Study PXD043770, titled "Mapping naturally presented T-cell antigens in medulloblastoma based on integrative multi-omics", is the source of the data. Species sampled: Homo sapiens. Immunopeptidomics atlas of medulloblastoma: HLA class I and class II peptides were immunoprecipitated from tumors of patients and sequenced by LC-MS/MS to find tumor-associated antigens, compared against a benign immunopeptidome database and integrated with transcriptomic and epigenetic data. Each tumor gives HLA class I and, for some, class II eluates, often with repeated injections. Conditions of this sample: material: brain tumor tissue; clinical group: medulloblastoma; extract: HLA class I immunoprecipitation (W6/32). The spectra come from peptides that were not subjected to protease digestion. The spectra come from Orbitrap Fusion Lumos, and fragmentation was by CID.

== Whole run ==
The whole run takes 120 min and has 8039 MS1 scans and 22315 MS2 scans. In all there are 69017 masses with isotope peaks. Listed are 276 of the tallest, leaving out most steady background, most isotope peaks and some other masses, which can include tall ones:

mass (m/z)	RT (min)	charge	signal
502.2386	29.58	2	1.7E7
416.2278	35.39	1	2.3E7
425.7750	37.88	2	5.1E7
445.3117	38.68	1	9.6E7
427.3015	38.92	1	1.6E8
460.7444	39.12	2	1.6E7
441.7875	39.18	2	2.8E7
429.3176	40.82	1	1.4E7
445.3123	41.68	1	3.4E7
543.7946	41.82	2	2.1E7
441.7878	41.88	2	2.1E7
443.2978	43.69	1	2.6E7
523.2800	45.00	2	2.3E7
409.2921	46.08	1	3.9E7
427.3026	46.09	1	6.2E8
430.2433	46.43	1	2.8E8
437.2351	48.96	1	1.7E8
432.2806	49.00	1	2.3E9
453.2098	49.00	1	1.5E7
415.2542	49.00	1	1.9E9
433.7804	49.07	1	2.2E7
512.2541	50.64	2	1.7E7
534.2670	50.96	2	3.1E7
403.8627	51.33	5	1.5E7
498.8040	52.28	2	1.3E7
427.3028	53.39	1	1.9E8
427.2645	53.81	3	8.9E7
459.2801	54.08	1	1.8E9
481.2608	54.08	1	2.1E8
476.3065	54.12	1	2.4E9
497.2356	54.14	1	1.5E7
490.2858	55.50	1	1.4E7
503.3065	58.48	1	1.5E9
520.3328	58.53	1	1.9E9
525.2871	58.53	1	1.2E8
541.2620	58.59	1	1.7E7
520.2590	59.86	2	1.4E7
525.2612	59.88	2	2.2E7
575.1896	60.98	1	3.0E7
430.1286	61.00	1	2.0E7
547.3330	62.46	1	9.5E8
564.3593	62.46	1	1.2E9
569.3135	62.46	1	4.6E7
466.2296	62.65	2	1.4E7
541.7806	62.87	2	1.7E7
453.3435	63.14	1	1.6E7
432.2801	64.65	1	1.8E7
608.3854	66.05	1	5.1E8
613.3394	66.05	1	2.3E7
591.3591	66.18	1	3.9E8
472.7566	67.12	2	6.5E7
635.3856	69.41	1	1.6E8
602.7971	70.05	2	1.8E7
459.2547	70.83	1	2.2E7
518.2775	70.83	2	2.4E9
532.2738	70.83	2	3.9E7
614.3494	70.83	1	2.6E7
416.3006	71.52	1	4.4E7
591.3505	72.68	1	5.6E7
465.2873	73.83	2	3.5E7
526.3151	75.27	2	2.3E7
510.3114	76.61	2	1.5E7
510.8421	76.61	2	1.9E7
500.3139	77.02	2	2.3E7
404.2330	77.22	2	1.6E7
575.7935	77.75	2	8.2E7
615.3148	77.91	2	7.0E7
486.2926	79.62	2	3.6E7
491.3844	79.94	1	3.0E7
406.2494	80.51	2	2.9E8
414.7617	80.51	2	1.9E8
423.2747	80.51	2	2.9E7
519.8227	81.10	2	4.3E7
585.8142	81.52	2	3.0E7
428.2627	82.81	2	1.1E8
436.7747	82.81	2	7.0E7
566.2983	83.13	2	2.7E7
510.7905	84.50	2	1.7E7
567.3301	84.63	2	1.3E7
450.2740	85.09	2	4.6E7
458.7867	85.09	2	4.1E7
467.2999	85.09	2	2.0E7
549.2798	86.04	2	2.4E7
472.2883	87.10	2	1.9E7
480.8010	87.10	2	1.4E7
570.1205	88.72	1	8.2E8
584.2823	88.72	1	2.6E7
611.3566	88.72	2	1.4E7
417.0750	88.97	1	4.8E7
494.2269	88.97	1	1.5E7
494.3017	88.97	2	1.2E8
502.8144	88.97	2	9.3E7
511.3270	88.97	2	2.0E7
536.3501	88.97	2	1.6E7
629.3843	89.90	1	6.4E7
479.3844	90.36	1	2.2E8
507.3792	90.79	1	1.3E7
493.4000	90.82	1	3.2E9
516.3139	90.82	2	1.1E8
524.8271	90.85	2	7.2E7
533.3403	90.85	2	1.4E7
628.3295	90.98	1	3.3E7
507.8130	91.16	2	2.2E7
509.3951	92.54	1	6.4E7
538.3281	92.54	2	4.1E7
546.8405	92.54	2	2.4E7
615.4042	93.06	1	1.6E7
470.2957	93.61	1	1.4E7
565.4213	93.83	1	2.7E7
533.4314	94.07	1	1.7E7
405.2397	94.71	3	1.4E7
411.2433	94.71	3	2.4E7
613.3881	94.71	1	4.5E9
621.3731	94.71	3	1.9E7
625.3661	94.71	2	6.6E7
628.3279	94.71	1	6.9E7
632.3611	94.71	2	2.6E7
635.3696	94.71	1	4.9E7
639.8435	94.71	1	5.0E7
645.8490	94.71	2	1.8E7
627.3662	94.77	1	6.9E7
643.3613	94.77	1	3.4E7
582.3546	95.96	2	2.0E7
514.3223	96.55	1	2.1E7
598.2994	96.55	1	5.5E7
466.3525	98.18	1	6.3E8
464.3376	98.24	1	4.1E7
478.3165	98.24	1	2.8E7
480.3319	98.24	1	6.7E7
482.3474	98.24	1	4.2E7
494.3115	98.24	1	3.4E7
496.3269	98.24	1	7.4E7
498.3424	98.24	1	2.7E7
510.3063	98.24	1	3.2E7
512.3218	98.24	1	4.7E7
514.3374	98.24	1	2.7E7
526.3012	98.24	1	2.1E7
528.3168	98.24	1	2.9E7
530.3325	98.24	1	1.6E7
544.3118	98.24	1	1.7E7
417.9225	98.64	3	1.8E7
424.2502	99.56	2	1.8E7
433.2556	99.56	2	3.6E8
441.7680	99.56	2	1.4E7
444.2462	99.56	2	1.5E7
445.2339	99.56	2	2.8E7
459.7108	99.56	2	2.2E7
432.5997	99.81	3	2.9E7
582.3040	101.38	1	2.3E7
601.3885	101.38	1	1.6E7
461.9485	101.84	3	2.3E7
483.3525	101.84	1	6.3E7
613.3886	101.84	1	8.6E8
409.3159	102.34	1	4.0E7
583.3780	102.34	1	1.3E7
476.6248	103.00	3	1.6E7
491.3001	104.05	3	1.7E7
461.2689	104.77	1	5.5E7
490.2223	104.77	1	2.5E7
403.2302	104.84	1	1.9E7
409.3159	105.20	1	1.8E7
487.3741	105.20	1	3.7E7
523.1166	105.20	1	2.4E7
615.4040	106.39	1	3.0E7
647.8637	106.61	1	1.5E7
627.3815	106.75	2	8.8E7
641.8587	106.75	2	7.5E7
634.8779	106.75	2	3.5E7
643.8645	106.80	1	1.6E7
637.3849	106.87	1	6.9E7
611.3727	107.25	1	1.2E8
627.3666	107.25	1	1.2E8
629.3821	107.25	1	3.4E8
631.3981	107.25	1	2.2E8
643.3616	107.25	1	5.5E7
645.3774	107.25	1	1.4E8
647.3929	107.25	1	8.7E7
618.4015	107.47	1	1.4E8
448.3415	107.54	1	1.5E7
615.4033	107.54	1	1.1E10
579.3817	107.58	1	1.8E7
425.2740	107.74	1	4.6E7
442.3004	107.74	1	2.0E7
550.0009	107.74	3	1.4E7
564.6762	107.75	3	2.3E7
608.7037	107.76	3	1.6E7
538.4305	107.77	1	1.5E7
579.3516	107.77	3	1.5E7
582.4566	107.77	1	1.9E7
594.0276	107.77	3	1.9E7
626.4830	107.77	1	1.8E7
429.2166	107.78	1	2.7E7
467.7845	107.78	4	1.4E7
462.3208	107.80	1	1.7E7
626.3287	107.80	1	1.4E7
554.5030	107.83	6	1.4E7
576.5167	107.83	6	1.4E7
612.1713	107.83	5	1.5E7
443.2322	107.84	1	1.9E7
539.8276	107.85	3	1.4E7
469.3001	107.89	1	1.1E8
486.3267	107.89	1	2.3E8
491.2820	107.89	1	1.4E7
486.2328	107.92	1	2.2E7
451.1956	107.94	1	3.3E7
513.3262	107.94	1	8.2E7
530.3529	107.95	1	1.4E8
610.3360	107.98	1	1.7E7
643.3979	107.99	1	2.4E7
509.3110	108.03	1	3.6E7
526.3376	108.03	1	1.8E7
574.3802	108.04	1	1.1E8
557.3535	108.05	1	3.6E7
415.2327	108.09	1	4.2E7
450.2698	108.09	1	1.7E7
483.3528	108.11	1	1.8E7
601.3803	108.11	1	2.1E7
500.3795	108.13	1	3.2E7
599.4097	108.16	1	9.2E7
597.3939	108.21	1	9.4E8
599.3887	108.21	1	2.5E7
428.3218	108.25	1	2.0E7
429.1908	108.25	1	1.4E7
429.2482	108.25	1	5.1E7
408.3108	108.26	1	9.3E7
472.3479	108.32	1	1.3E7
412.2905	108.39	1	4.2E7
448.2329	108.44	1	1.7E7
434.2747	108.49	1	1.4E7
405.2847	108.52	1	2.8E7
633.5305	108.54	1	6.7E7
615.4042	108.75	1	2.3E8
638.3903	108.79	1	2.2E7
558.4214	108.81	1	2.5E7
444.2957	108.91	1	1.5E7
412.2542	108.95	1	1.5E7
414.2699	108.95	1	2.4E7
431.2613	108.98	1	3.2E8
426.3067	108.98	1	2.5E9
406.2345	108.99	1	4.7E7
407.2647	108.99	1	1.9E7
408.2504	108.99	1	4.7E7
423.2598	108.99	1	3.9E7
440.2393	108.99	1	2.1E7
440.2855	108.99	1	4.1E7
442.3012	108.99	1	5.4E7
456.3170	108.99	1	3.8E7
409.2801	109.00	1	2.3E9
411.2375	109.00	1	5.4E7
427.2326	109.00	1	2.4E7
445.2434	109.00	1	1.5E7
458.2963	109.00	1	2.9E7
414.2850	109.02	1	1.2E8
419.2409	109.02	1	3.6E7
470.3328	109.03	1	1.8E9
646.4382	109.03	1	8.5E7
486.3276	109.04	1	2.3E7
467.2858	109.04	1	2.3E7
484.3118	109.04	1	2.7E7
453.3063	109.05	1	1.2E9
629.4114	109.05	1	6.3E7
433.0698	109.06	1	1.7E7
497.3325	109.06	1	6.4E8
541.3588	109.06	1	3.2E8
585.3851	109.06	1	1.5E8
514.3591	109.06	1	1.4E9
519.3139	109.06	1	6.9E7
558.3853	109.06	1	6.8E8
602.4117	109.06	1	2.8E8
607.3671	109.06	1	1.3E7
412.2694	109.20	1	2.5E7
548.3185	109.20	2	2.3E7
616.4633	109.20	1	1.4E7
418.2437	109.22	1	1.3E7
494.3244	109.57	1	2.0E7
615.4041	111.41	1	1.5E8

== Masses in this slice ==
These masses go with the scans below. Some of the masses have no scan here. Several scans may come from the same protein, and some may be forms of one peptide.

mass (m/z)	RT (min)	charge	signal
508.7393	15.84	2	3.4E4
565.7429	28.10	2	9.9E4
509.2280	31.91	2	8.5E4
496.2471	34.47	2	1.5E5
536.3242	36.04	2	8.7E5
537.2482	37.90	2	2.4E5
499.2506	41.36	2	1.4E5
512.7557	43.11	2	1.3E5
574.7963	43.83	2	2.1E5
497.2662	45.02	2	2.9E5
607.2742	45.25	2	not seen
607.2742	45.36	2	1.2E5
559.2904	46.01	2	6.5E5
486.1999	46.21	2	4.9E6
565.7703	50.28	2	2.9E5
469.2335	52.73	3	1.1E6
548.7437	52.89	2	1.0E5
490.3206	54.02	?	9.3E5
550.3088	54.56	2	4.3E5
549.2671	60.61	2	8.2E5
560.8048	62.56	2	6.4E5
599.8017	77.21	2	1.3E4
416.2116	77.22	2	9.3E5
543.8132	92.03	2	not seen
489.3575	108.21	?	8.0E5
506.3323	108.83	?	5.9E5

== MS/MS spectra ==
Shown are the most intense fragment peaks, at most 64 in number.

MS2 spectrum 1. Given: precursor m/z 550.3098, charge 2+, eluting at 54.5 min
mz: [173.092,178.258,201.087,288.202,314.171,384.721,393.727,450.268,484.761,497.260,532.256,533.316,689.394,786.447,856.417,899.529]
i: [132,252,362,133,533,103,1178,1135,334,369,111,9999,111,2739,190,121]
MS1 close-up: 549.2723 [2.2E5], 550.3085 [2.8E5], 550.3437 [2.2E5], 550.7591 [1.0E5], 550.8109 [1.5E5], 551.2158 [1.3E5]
Possible identities: {"AELPGSSAVRL": 0.99}
From: Raftlin (RFTN1, Q14699)
Matched peaks: 173.092 [a2]; 201.087 [b2]; 288.202 [y2]; 314.171 [b3]; 384.721 [y8-H2O(2+)]; 393.727 [y8(2+)]; 450.268 [y9(2+)]; 484.761 [b10(2+)]; 689.394 [y7]; 786.447 [y8]; 899.529 [y9]

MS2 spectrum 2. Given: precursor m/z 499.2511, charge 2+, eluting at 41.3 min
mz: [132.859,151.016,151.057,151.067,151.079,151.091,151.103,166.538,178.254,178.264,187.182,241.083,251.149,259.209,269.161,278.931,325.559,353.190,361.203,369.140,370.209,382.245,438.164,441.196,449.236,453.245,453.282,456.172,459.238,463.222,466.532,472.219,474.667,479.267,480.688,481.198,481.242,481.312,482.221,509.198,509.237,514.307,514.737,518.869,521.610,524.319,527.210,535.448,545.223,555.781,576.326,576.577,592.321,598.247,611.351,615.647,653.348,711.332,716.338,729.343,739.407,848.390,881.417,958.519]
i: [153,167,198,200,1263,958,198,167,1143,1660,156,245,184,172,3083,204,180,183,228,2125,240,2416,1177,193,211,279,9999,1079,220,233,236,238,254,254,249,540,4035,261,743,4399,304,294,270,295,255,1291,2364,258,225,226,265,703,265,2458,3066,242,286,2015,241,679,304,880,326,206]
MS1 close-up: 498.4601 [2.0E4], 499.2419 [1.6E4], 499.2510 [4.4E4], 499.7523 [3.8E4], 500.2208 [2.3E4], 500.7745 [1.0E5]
Possible identities: {"EEQSAAIHI": 0.99}
From: Band 4.1-like protein 3 (EPB41L3, Q9Y2J2)
Matched peaks: 241.083 [b2-H2O]; 251.149 [y2-H2O]; 269.161 [y2]; 361.203 [y7-H2O(2+)]; 369.140 [b3-H2O]; 370.209 [y7(2+)]; 382.245 [y3]; 453.282 [y4]; 456.172 [b4-H2O]; 524.319 [y5]; 527.210 [b5-H2O]; 545.223 [b5]; 598.247 [b6-H2O]; 611.351 [y6]; 711.332 [b7-H2O]; 729.343 [b7]; 739.407 [y7]; 848.390 [b8-H2O]

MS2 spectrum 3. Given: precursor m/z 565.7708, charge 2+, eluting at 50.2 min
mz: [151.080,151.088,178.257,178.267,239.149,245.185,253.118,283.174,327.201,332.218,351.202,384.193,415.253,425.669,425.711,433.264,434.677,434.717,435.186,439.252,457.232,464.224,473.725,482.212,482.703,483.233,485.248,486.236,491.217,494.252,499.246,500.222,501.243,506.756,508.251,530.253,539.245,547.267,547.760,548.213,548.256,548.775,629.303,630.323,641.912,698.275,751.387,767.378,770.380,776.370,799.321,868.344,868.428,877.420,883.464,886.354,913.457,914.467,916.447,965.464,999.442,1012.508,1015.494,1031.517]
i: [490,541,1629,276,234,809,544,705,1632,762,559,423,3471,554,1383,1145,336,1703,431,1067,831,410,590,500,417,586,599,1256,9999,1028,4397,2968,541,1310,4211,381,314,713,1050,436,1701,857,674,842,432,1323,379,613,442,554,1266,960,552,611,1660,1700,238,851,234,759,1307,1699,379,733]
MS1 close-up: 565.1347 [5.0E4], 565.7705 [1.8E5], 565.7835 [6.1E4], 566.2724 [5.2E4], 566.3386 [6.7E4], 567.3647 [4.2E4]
Possible identities: {"QEDPNNTSLL": 0.90}
From: Nipped-B-like protein (NIPBL, Q6KC79)
Matched peaks: 245.185 [y2]; 332.218 [y3]; 415.253 [y4-H2O]; 433.264 [y4]; 698.275 [b6]; 799.321 [b7]; 868.344 [b8-H2O]; 886.354 [b8]; 999.442 [b9]
Likely interfering peptide: SEKHFFTSF (2+, m/z 565.27): 253.118 [y2]; 629.303 [b5]; 776.370 [b6]; 877.420 [b7]; 913.457 [y7]

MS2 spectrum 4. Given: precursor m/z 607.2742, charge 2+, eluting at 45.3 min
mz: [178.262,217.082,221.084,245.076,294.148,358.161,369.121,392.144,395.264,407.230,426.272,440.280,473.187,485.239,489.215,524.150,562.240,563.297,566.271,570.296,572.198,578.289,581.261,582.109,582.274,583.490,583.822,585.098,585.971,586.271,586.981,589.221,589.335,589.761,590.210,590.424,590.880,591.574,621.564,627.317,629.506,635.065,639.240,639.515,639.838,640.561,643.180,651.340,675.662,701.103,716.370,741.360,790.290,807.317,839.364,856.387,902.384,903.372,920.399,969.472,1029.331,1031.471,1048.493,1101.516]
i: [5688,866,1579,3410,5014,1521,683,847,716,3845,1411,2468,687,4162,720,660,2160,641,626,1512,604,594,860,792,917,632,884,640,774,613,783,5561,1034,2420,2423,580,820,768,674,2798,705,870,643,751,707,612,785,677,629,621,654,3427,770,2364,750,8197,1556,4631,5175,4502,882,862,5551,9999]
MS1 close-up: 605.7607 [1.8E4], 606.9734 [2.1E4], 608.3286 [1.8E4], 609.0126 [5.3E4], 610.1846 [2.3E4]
Possible identities: {"DEIDNGYLKM[+15.9949]": 0.99}
From: Peroxisomal acyl-coenzyme A oxidase 1 (ACOX1, Q15067)
Matched peaks: 217.082 [a2]; 245.076 [b2]; 294.148 [y2]; 358.161 [b3]; 407.230 [y3]; 473.187 [b4]; 485.239 [y8(2+)]; 570.296 [y4]; 627.317 [y5]; 741.360 [y6]; 790.290 [b7-NH3]; 807.317 [b7]; 839.364 [y7-NH3]; 856.387 [y7]; 902.384 [b8-H2O]; 903.372 [b8-NH3]; 920.399 [b8]; 969.472 [y8]; 1031.471 [b9-NH3]; 1048.493 [b9]

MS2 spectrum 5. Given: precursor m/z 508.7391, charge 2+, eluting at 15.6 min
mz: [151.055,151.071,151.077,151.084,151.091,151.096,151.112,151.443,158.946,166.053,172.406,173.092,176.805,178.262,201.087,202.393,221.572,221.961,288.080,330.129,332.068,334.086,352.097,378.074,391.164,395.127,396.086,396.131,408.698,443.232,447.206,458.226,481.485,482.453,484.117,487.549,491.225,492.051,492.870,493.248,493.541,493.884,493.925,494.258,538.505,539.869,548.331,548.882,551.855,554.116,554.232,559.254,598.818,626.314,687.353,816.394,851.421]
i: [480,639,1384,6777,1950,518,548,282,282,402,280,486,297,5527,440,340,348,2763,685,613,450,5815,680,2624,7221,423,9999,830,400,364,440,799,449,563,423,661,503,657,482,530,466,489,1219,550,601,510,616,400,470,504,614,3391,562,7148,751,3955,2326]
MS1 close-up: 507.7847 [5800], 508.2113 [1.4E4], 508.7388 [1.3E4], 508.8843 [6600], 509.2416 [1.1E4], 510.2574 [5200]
Possible identities: {"AEEKPAPQM[+15.9949]": 0.99}
From: Constitutive coactivator of PPAR-gamma-like protein 1 (FAM120A, Q9NZB2)
Matched peaks: 166.053 [y1]; 173.092 [a2]; 201.087 [b2]; 330.129 [b3]; 391.164 [y3]; 408.698 [y7(2+)]; 458.226 [b4]; 559.254 [y5]; 626.314 [b6]; 687.353 [y6]; 816.394 [y7]; 851.421 [b8]

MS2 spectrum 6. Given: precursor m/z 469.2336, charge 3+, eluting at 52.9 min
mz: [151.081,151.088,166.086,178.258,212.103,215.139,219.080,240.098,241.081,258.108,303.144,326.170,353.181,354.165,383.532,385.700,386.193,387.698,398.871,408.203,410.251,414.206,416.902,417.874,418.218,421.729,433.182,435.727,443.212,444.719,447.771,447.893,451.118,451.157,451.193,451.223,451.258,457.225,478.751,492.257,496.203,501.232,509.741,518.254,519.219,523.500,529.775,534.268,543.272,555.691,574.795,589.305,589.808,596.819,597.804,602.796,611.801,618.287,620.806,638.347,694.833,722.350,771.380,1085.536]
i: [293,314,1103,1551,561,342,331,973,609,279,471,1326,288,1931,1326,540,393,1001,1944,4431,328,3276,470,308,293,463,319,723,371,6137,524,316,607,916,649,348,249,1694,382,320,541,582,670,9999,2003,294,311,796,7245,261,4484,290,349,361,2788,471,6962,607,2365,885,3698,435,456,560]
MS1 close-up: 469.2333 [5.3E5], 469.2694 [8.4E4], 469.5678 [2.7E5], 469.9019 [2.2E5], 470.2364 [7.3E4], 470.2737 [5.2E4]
Possible identities: {"QEIFNRVSEHF": 0.99}
From: Tubulin beta-1 chain (TUBB1, Q9H4B7)
Matched peaks: 166.086 [y1]; 240.098 [b2-H2O]; 241.081 [b2-NH3]; 258.108 [b2]; 303.144 [y2]; 353.181 [b3-H2O]; 354.165 [b3-NH3]; 383.532 [y9(3+)]; 385.700 [b6-H2O(2+)]; 386.193 [b6-NH3(2+)]; 387.698 [y6(2+)]; 418.218 [int(FNR)]; 435.727 [b7-NH3(2+)]; 444.719 [y7(2+)]; 478.751 [b8-H2O(2+)]; 501.232 [b4-NH3]; 509.741 [y8-NH3(2+)]; 519.219 [y4]; 543.272 [b9-H2O(2+)]; 574.795 [y9(2+)]; 611.801 [b10-H2O(2+)]; 618.287 [y5]; 620.806 [b10(2+)]; 771.380 [b6-NH3]; 1085.536 [b9-H2O]

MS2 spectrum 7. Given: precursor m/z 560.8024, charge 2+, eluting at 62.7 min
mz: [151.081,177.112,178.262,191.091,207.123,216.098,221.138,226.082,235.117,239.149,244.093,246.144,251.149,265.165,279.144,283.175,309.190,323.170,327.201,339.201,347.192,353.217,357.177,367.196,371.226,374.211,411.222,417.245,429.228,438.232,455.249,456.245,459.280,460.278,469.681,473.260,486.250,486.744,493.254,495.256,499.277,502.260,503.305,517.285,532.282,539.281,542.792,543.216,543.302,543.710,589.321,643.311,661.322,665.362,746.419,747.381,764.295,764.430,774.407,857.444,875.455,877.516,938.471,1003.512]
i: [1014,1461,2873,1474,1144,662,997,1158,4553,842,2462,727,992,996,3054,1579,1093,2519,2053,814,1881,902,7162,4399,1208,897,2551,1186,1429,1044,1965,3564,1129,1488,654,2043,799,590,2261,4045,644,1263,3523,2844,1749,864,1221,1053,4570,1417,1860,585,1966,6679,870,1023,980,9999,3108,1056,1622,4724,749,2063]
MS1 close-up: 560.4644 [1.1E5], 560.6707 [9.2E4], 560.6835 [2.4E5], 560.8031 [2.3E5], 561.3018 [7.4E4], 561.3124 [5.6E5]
Possible identities: {"NEIVTFERL": 0.99}
From: RNA-binding protein FXR1 (FXR1, P51114)
Matched peaks: 216.098 [a2]; 226.082 [b2-H2O]; 244.093 [b2]; 357.177 [b3]; 417.245 [y3]; 438.232 [b4-H2O]; 456.245 [b4]; 486.250 [b8-H2O(2+)]; 486.744 [b8-NH3(2+)]; 495.256 [b8(2+)]; 539.281 [b5-H2O]; 665.362 [y5]; 746.419 [y6-H2O]; 764.430 [y6]; 877.516 [y7]

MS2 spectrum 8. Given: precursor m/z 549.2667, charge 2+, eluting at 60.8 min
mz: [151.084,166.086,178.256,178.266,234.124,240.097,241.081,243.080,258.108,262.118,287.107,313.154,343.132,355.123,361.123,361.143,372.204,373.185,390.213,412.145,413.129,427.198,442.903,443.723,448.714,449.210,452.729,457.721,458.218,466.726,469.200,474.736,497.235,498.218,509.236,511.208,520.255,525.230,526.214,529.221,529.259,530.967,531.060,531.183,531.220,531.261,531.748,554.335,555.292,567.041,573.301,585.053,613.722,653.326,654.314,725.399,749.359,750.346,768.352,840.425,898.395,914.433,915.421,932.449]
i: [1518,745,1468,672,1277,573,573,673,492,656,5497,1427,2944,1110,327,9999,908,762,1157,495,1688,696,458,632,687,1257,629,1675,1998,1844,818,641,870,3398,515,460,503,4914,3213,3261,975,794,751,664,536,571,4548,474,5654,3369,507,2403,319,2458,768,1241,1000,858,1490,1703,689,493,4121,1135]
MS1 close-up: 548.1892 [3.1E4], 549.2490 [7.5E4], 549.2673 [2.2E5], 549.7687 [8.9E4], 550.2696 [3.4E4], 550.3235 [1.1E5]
Possible identities: {"QEDGIKNFF": 0.99}
From: Trafficking protein particle complex subunit 2 (TRAPPC2, P0DI81)
Matched peaks: 166.086 [y1]; 234.124 [int(NF-CO)]; 240.097 [b2-H2O]; 241.081 [b2-NH3]; 258.108 [b2]; 262.118 [int(NF)]; 313.154 [y2]; 355.123 [b3-H2O]; 390.213 [int(KNF)]; 412.145 [b4-H2O]; 413.129 [b4-NH3]; 427.198 [y3]; 457.721 [b8-H2O(2+)]; 458.218 [b8-NH3(2+)]; 466.726 [b8(2+)]; 525.230 [b5-H2O]; 526.214 [b5-NH3]; 555.292 [y4]; 653.326 [b6-H2O]; 654.314 [b6-NH3]; 725.399 [y6]; 768.352 [b7-NH3]; 840.425 [y7]; 914.433 [b8-H2O]; 915.421 [b8-NH3]; 932.449 [b8]

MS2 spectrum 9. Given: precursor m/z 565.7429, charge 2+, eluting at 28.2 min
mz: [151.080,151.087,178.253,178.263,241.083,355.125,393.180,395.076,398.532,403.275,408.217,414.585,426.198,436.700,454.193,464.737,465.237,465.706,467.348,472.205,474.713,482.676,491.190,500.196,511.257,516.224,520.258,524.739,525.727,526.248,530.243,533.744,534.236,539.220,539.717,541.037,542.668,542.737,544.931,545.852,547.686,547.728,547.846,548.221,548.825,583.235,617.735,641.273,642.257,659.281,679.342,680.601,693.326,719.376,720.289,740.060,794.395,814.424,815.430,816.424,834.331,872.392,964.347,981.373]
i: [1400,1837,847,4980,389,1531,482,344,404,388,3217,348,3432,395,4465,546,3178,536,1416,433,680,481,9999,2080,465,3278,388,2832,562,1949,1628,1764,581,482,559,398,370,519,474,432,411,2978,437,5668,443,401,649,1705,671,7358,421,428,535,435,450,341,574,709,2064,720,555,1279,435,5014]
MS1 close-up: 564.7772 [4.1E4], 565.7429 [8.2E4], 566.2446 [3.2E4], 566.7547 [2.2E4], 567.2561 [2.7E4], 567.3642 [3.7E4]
Possible identities: {"EENVEHNM[+15.9949]I": 0.99}
From: Probable helicase senataxin (SETX, Q7Z333)
Matched peaks: 241.083 [b2-H2O]; 355.125 [b3-H2O]; 393.180 [y3]; 436.700 [y7(2+)]; 454.193 [b4-H2O]; 472.205 [b4]; 491.190 [b8-H2O(2+)]; 500.196 [b8(2+)]; 530.243 [y4]; 533.744 [parent-CH4SO(2+)]; 583.235 [b5-H2O]; 641.273 [y5-H2O]; 642.257 [y5-NH3]; 659.281 [y5]; 720.289 [b6-H2O]; 834.331 [b7-H2O]; 872.392 [y7]; 981.373 [b8-H2O]

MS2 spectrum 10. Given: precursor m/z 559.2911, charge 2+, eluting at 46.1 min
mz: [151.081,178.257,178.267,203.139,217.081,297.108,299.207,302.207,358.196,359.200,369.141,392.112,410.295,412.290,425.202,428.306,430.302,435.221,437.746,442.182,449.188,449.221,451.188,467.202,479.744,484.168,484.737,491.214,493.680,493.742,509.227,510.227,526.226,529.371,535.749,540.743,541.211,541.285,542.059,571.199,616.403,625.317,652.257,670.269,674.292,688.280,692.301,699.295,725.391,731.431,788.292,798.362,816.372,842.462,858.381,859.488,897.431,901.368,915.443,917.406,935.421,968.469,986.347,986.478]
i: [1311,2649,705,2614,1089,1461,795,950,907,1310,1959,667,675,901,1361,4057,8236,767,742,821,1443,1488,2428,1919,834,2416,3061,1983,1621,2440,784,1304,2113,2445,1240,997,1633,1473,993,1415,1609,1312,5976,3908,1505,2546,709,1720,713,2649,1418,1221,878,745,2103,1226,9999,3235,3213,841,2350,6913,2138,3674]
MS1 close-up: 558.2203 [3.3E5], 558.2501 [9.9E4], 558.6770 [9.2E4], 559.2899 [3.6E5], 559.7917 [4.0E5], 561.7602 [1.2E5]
Possible identities: {"EEQDSVKVAL": 0.99}
From: Putative lipid scramblase CLPTM1 (CLPTM1, O96005)
Matched peaks: 203.139 [y2]; 299.207 [int(KVA)]; 302.207 [y3]; 369.141 [b3-H2O]; 412.290 [y4-H2O]; 430.302 [y4]; 449.221 [b8-H2O(2+)]; 484.168 [b4-H2O]; 484.737 [b9-H2O(2+)]; 493.742 [b9(2+)]; 529.371 [y5]; 571.199 [b5-H2O]; 616.403 [y6]; 670.269 [b6-H2O]; 688.280 [b6]; 731.431 [y7]; 798.362 [b7-H2O]; 816.372 [b7]; 842.462 [y8-NH3]; 859.488 [y8]; 897.431 [b8-H2O]; 915.443 [b8]; 968.469 [b9-H2O]; 986.478 [b9]

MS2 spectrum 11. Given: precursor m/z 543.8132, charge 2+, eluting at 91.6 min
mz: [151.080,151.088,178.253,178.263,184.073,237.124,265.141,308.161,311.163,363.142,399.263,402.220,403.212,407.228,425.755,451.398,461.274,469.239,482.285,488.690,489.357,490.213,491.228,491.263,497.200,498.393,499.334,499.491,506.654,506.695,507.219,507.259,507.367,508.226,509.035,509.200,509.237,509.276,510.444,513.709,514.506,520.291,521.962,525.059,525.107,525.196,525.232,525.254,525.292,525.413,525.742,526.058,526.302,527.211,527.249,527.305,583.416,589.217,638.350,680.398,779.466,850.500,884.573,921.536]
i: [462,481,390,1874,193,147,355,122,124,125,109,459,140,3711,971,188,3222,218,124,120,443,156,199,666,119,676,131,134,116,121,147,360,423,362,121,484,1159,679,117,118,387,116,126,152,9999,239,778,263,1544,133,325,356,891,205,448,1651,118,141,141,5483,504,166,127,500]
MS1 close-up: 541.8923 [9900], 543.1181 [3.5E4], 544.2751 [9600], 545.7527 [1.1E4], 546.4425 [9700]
Possible identities: {"QEPLLVVAAF": 0.90}
From: Dolichyl-diphosphooligosaccharide--protein glycosyltransferase subunit 1 (RPN1, P04843)
Matched peaks: 237.124 [y2]; 308.161 [y3]; 407.228 [y4]; 680.398 [b6]; 779.466 [b7]; 850.500 [b8]; 921.536 [b9]

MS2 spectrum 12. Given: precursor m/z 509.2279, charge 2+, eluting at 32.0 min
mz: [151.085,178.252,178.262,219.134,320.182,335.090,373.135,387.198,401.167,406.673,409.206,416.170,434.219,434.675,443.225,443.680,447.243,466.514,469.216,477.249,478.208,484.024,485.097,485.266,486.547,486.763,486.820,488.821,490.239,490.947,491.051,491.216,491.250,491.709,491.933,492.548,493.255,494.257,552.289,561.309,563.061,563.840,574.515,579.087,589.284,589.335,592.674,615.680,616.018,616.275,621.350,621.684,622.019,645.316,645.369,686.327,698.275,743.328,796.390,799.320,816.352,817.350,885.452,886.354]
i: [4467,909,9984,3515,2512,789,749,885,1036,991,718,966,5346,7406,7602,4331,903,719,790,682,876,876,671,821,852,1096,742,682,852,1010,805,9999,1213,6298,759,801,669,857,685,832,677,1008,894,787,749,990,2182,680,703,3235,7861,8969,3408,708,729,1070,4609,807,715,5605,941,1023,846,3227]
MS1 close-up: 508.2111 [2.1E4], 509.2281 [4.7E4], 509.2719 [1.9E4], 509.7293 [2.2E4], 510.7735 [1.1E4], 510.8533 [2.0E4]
Relative to scan 3, this peptide measures about 113.09 Da lighter. Recurring here: scan 3's b6, b7 and b8. Shifted by that mass: that scan's y3 to 219.134 (y2 here), y4 to 320.182 (y3 here).
Possible identities: {"QEDPNNTSL": 0.99}
From: Nipped-B-like protein (NIPBL, Q6KC79)
Matched peaks: 219.134 [y2]; 320.182 [y3]; 373.135 [b3]; 434.219 [y4]; 645.316 [y6]; 698.275 [b6]; 799.320 [b7]; 886.354 [b8]

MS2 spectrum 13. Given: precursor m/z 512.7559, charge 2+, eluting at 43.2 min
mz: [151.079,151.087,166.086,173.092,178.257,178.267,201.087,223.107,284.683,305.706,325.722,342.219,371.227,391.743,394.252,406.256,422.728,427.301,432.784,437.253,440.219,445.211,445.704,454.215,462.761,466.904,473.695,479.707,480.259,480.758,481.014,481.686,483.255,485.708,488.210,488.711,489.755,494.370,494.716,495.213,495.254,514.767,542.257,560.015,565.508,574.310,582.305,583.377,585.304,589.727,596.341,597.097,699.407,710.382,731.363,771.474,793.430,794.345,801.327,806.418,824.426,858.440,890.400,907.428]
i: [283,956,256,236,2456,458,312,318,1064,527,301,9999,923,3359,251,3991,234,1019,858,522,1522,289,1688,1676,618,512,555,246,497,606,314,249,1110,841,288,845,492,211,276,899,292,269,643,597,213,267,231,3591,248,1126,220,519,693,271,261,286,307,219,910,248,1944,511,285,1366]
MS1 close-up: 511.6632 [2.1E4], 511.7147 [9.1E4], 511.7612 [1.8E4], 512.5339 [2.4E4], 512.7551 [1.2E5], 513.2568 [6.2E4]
Possible identities: {"AENNIHDLV": 0.99}
From: Tubulin beta-1 chain (TUBB1, Q9H4B7)
Matched peaks: 173.092 [a2]; 201.087 [b2]; 445.211 [b8-H2O(2+)]; 445.704 [b8-NH3(2+)]; 454.215 [b8(2+)]; 483.255 [y4]; 542.257 [b5]; 596.341 [y5]; 710.382 [y6]; 794.345 [b7]; 806.418 [y7-H2O]; 824.426 [y7]; 890.400 [b8-NH3]; 907.428 [b8]

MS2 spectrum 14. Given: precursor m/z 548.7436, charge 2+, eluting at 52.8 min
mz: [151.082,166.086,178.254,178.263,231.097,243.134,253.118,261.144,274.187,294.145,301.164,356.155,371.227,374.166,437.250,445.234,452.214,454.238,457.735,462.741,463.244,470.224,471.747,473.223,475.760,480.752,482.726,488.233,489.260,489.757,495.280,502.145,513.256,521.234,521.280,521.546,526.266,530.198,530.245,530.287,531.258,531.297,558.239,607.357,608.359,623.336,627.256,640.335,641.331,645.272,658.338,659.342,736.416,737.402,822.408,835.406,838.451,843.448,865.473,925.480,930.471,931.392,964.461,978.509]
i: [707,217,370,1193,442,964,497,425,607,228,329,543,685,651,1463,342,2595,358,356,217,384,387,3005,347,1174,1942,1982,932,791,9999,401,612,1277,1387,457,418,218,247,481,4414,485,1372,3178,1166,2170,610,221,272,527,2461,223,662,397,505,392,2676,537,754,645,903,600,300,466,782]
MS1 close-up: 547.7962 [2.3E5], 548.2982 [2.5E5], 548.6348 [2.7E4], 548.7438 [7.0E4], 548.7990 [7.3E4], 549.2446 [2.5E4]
Possible identities: {"AEEDLSGTQF": 0.90}
From: Next to BRCA1 gene 1 protein (NBR1, Q14596)
Matched peaks: 166.086 [y1]; 294.145 [y2]; 452.214 [y4]; 521.234 [y5-H2O]; 530.245 [a5]; 558.239 [b5]; 627.256 [b6-H2O]; 645.272 [b6]; 931.392 [b9]
Likely interfering peptide: GLSTEGIYRV (2+, m/z 547.80): 274.187 [y2]; 437.250 [y3]; 488.233 [b5]; 607.357 [y5]; 658.338 [b7]

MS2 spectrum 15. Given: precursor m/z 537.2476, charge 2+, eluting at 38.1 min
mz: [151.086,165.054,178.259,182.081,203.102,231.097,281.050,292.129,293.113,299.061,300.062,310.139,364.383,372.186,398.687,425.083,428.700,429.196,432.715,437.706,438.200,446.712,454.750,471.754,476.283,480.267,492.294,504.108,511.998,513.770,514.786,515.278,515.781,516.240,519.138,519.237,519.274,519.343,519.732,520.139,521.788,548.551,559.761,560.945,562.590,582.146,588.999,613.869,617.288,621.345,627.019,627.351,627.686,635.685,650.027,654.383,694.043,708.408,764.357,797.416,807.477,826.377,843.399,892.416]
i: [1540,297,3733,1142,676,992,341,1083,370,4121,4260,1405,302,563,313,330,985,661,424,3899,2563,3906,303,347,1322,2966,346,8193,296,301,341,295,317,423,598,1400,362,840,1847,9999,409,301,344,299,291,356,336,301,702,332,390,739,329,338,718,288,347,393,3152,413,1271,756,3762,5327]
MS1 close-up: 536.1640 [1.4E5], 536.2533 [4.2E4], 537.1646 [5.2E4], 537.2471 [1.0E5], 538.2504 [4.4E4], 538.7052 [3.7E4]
Possible identities: {"TEERTFQY": 0.99}
From: Peroxisomal carnitine O-octanoyltransferase (CROT, Q9UKG9)
Matched peaks: 182.081 [y1]; 203.102 [a2]; 231.097 [b2]; 292.129 [y2-H2O]; 293.113 [y2-NH3]; 310.139 [y2]; 437.706 [b7-H2O(2+)]; 438.200 [b7-NH3(2+)]; 446.712 [b7(2+)]; 516.240 [b4]; 617.288 [b5]; 764.357 [b6]; 826.377 [y6-NH3]; 843.399 [y6]; 892.416 [b7]

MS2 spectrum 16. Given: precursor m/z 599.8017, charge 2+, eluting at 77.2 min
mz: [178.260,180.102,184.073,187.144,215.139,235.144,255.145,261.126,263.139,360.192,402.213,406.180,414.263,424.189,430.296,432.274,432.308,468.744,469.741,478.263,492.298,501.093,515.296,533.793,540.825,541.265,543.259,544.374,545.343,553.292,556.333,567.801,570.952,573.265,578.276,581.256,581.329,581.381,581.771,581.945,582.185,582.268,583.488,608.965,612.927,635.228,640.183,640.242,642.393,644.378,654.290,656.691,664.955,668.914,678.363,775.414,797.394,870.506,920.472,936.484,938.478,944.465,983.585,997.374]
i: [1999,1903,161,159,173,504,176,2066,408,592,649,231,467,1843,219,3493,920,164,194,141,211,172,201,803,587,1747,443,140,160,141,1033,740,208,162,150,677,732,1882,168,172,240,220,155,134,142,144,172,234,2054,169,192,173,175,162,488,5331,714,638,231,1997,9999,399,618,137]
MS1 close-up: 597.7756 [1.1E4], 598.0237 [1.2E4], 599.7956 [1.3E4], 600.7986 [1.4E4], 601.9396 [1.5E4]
Possible identities: {"LM[+15.9949]YPYIFHV": 0.99}
From: Constitutive coactivator of PPAR-gamma-like protein 1 (FAM120A, Q9NZB2)
Matched peaks: 255.145 [y2]; 261.126 [b2]; 360.192 [b3-CH4SO]; 402.213 [y3]; 406.180 [b3-H2O]; 424.189 [b3]; 469.741 [y7(2+)]; 515.296 [y4]; 541.265 [b8(2+)]; 543.259 [y8(2+)]; 567.801 [parent-CH4SO(2+)]; 678.363 [y5]; 775.414 [y6]; 797.394 [b6]; 938.478 [y7]; 944.465 [b7]
Likely interfering peptide: TIIDLPGITRV (2+, m/z 599.36): 215.139 [b2]; 545.343 [y5]; 556.333 [b5]; 642.393 [y6]; 870.506 [y8]; 983.585 [y9]

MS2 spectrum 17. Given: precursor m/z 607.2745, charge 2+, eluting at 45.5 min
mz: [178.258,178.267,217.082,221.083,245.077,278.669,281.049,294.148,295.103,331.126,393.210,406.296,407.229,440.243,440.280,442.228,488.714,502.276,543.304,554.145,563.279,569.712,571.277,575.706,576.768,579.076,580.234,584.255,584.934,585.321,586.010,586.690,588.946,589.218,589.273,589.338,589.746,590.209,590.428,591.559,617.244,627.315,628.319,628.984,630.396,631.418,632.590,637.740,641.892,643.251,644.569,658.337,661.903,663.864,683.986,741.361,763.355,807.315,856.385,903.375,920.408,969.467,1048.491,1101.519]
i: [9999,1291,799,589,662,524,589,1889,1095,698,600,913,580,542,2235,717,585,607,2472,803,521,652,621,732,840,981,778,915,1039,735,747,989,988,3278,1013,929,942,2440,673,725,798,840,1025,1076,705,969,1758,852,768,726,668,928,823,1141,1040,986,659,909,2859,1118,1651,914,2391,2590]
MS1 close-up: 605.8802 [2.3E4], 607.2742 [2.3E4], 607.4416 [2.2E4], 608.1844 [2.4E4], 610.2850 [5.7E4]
Same precursor as scan 4 and at about the same time. Shared peaks include that scan's b8, b9, y2, y3, y5, y6, y7 and y8.
Possible identities: {"DEIDNGYLKM[+15.9949]": 0.99}
From: Peroxisomal acyl-coenzyme A oxidase 1 (ACOX1, Q15067)
Matched peaks: 217.082 [a2]; 245.077 [b2]; 294.148 [y2]; 407.229 [y3]; 627.315 [y5]; 741.361 [y6]; 807.315 [b7]; 856.385 [y7]; 903.375 [b8-NH3]; 920.408 [b8]; 969.467 [y8]; 1048.491 [b9]

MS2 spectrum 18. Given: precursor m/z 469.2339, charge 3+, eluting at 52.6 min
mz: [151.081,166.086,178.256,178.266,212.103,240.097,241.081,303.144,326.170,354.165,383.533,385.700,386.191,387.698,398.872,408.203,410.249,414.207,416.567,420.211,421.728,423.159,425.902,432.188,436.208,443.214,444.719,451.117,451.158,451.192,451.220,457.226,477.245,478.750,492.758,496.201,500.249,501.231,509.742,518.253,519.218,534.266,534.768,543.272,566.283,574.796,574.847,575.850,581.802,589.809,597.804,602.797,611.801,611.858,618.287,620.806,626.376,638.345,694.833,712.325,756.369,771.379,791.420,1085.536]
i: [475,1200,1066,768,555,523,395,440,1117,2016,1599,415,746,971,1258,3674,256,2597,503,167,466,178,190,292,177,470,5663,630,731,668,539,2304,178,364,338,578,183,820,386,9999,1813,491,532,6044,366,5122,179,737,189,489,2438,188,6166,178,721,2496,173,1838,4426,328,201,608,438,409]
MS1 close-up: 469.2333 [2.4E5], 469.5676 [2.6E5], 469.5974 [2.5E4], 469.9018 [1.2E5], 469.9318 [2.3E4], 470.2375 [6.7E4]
Same precursor as scan 6 and at about the same time. The peaks in common include that scan's y1, y2, y4, y5, y6(2+), y7(2+), y9(2+) and y9(3+).
Possible identities: {"QEIFNRVSEHF": 0.99}
From: Tubulin beta-1 chain (TUBB1, Q9H4B7)
Matched peaks: 166.086 [y1]; 240.097 [b2-H2O]; 241.081 [b2-NH3]; 303.144 [y2]; 354.165 [b3-NH3]; 383.533 [y9(3+)]; 385.700 [b6-H2O(2+)]; 386.191 [b6-NH3(2+)]; 387.698 [y6(2+)]; 432.188 [y3]; 436.208 [y7-NH3(2+)]; 444.719 [y7(2+)]; 478.750 [b8-H2O(2+)]; 500.249 [b4-H2O]; 501.231 [b4-NH3]; 509.742 [y8-NH3(2+)]; 519.218 [y4]; 543.272 [b9-H2O(2+)]; 566.283 [y9-NH3(2+)]; 574.796 [y9(2+)]; 611.801 [b10-H2O(2+)]; 618.287 [y5]; 620.806 [b10(2+)]; 771.379 [b6-NH3]; 1085.536 [b9-H2O]

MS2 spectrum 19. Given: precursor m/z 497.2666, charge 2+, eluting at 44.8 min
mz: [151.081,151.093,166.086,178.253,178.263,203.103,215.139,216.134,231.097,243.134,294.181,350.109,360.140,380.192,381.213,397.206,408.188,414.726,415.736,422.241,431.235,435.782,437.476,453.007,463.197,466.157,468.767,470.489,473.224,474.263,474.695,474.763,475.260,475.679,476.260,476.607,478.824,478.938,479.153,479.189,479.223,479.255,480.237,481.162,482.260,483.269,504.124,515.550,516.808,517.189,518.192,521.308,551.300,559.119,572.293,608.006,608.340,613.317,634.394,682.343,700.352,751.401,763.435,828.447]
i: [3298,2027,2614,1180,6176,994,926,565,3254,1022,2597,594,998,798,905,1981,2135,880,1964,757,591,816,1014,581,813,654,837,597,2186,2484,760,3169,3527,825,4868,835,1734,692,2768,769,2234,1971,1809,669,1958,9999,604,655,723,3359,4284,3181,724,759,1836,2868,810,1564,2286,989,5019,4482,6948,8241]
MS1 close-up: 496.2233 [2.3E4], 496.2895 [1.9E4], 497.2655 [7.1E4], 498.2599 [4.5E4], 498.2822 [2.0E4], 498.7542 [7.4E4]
Possible identities: {"TEEIVQKF": 0.99}
From: Peroxisomal carnitine O-octanoyltransferase (CROT, Q9UKG9)
Matched peaks: 166.086 [y1]; 203.103 [a2]; 231.097 [b2]; 294.181 [y2]; 360.140 [b3]; 414.726 [b7(2+)]; 422.241 [y3]; 473.224 [b4]; 521.308 [y4]; 572.293 [b5]; 634.394 [y5]; 682.343 [b6-H2O]; 700.352 [b6]; 763.435 [y6]; 828.447 [b7]

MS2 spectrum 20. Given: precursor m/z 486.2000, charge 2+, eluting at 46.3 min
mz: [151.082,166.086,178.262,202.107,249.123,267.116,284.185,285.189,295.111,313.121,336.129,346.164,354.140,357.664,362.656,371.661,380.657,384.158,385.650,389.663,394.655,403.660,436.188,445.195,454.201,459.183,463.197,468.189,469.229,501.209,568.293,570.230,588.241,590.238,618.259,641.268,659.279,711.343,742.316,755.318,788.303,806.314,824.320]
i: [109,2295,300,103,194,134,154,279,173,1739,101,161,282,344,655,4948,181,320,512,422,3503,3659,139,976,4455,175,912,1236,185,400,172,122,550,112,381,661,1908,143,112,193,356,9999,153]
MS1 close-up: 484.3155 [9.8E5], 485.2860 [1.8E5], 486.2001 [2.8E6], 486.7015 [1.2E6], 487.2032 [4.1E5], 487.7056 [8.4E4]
Possible identities: {"SEHFSAM[+15.9949]F": 0.99}
From: Tubulin beta-1 chain (TUBB1, Q9H4B7)
Matched peaks: 166.086 [y1]; 249.123 [y2-CH4SO]; 295.111 [y2-H2O]; 313.121 [y2]; 336.129 [b3-H2O]; 354.140 [b3]; 384.158 [y3]; 394.655 [b7-H2O(2+)]; 403.660 [b7(2+)]; 454.201 [parent-CH4SO(2+)]; 501.209 [b4]; 570.230 [b5-H2O]; 588.241 [b5]; 618.259 [y5]; 641.268 [b6-H2O]; 659.279 [b6]; 742.316 [b7-CH4SO]; 755.318 [y6]; 788.303 [b7-H2O]; 806.314 [b7]

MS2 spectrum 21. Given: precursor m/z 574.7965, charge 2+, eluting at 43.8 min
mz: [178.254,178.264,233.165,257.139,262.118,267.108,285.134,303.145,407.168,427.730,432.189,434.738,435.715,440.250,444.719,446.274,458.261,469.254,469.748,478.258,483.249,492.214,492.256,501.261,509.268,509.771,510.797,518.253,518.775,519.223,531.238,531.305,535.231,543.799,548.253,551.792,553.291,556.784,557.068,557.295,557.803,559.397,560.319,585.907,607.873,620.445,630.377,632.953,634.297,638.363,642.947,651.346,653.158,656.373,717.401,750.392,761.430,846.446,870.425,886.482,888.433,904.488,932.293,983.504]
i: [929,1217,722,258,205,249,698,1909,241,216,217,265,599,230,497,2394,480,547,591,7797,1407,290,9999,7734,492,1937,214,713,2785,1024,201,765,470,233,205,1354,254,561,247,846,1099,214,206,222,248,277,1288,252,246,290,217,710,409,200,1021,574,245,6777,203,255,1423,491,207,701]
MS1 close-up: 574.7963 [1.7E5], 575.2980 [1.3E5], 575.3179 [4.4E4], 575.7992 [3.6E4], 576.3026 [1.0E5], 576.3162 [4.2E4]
Relative to scan 6, this peptide measures about 257.10 Da lighter. The peaks in common include that scan's y2, y4 and y7(2+). Moved by the same mass, divided by the ion's charge: that scan's b10(2+) to 492.256 (b8(2+) here).
Possible identities: {"IFNRVSEHF": 0.99}
From: Tubulin beta-1 chain (TUBB1, Q9H4B7)
Matched peaks: 233.165 [a2]; 262.118 [int(FN)]; 267.108 [int(EH)]; 285.134 [y2-H2O]; 303.145 [y2]; 432.189 [y3]; 435.715 [y7-H2O(2+)]; 444.719 [y7(2+)]; 483.249 [b8-H2O(2+)]; 492.256 [b8(2+)]; 518.253 [y8(2+)]; 519.223 [y4]; 531.305 [b4]; 630.377 [b5]; 717.401 [b6]; 846.446 [b7]; 870.425 [y7-H2O]; 888.433 [y7]; 983.504 [b8]

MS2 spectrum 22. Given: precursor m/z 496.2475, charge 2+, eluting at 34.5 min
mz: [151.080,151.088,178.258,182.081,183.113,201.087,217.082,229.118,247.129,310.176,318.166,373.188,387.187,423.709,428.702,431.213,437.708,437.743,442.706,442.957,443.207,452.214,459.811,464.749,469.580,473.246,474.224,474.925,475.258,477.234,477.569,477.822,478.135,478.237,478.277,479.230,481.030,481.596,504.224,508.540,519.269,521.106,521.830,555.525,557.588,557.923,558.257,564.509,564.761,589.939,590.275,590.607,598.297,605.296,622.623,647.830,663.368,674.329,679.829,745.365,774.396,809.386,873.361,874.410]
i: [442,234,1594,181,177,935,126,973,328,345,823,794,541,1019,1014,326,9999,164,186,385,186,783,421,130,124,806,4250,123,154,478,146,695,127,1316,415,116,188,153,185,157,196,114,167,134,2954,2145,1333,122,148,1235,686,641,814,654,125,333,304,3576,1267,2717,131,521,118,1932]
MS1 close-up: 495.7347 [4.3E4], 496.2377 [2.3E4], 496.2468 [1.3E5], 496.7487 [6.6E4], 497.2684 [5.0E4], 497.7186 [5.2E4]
Possible identities: {"EAM[+15.9949]RIGAEV": 0.85, "something else": 0.15}
From: Beta-enolase (ENO3, P13929) (or a close relative)
Matched peaks: 201.087 [b2]; 229.118 [y2-H2O]; 247.129 [y2]; 318.166 [y3]; 373.188 [b7(2+)]; 428.702 [b8-H2O(2+)]; 437.708 [b8(2+)]; 504.224 [b4]; 674.329 [b6]; 745.365 [b7]; 874.410 [b8]

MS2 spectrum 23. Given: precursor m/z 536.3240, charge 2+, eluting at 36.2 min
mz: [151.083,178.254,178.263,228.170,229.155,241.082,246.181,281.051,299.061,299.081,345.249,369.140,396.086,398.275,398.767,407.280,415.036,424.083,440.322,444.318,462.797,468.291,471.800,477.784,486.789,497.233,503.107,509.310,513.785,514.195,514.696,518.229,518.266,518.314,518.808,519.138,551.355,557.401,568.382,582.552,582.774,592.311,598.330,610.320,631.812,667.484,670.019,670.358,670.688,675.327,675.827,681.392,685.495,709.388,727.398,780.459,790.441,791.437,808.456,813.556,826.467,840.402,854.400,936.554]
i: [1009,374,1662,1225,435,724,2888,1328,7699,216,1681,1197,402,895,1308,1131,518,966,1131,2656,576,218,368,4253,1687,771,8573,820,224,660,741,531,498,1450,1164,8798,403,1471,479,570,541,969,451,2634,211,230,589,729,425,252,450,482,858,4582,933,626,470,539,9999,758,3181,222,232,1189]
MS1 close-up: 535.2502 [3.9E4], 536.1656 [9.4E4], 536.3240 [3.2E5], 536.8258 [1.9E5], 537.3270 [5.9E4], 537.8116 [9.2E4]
Possible identities: {"EEQKIVVKV": 0.99}
From: Large ribosomal subunit protein eL34 (RPL34, P49207)
Matched peaks: 228.170 [y2-H2O]; 229.155 [y2-NH3]; 241.082 [b2-H2O]; 246.181 [y2]; 345.249 [y3]; 369.140 [b3-H2O]; 398.767 [y7-NH3(2+)]; 407.280 [y7(2+)]; 440.322 [int(KIVV)]; 444.318 [y4]; 462.797 [y8-H2O(2+)]; 471.800 [y8(2+)]; 477.784 [b8(2+)]; 497.233 [b4-H2O]; 557.401 [y5]; 610.320 [b5-H2O]; 685.495 [y6]; 709.388 [b6-H2O]; 727.398 [b6]; 808.456 [b7-H2O]; 813.556 [y7]; 826.467 [b7]; 936.554 [b8-H2O]

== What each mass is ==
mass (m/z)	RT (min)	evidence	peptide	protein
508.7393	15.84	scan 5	AEEKPAPQM[+15.9949]	FAM120A
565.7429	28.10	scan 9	EENVEHNM[+15.9949]I	SETX
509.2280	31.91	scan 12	QEDPNNTSL	NIPBL
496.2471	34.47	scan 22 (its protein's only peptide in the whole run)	EAM[+15.9949]RIGAEV	ENO3 (or a close relative) (rests on one peptide)
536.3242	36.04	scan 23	EEQKIVVKV	RPL34
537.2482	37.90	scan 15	TEERTFQY	CROT
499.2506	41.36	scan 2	EEQSAAIHI	EPB41L3
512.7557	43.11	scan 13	AENNIHDLV	TUBB1
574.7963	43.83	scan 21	IFNRVSEHF	TUBB1
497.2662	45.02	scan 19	TEEIVQKF	CROT
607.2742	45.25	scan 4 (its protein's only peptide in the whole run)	DEIDNGYLKM[+15.9949]	ACOX1 (rests on one peptide)
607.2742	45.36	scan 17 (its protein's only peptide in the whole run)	DEIDNGYLKM[+15.9949]	ACOX1 (rests on one peptide)
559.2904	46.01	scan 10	EEQDSVKVAL	CLPTM1
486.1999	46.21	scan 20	SEHFSAM[+15.9949]F	TUBB1
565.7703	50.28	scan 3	QEDPNNTSLL	NIPBL
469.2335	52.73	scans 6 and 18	QEIFNRVSEHF	TUBB1
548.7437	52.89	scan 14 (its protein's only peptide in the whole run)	AEEDLSGTQF	NBR1 (rests on one peptide)
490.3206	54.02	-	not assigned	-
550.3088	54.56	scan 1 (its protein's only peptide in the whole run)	AELPGSSAVRL	RFTN1 (rests on one peptide)
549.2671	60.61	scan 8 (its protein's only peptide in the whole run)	QEDGIKNFF	TRAPPC2 (rests on one peptide)
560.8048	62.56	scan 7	NEIVTFERL	FXR1
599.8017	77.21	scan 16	LM[+15.9949]YPYIFHV	FAM120A
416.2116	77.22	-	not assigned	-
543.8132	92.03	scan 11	QEPLLVVAAF	RPN1
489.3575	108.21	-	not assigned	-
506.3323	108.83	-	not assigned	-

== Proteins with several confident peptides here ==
- Scans 3 and 12: 2 peptides of Nipped-B-like protein (NIPBL, Q6KC79). These scans cover residues 2125-2134 of its 2804 residues.
- Scans 5 and 16: 2 peptides of Constitutive coactivator of PPAR-gamma-like protein 1 (FAM120A, Q9NZB2). These scans cover residues 567-575 and 1056-1064 of its 1118 residues.
- Scans 6, 13, 18, 20 and 21: 4 peptides of Tubulin beta-1 chain (TUBB1, Q9H4B7). These scans cover residues 375-389 and 411-419 of its 451 residues.
- Scans 15 and 19: 2 peptides of Peroxisomal carnitine O-octanoyltransferase (CROT, Q9UKG9). These scans cover residues 9-16 and 51-58 of its 612 residues.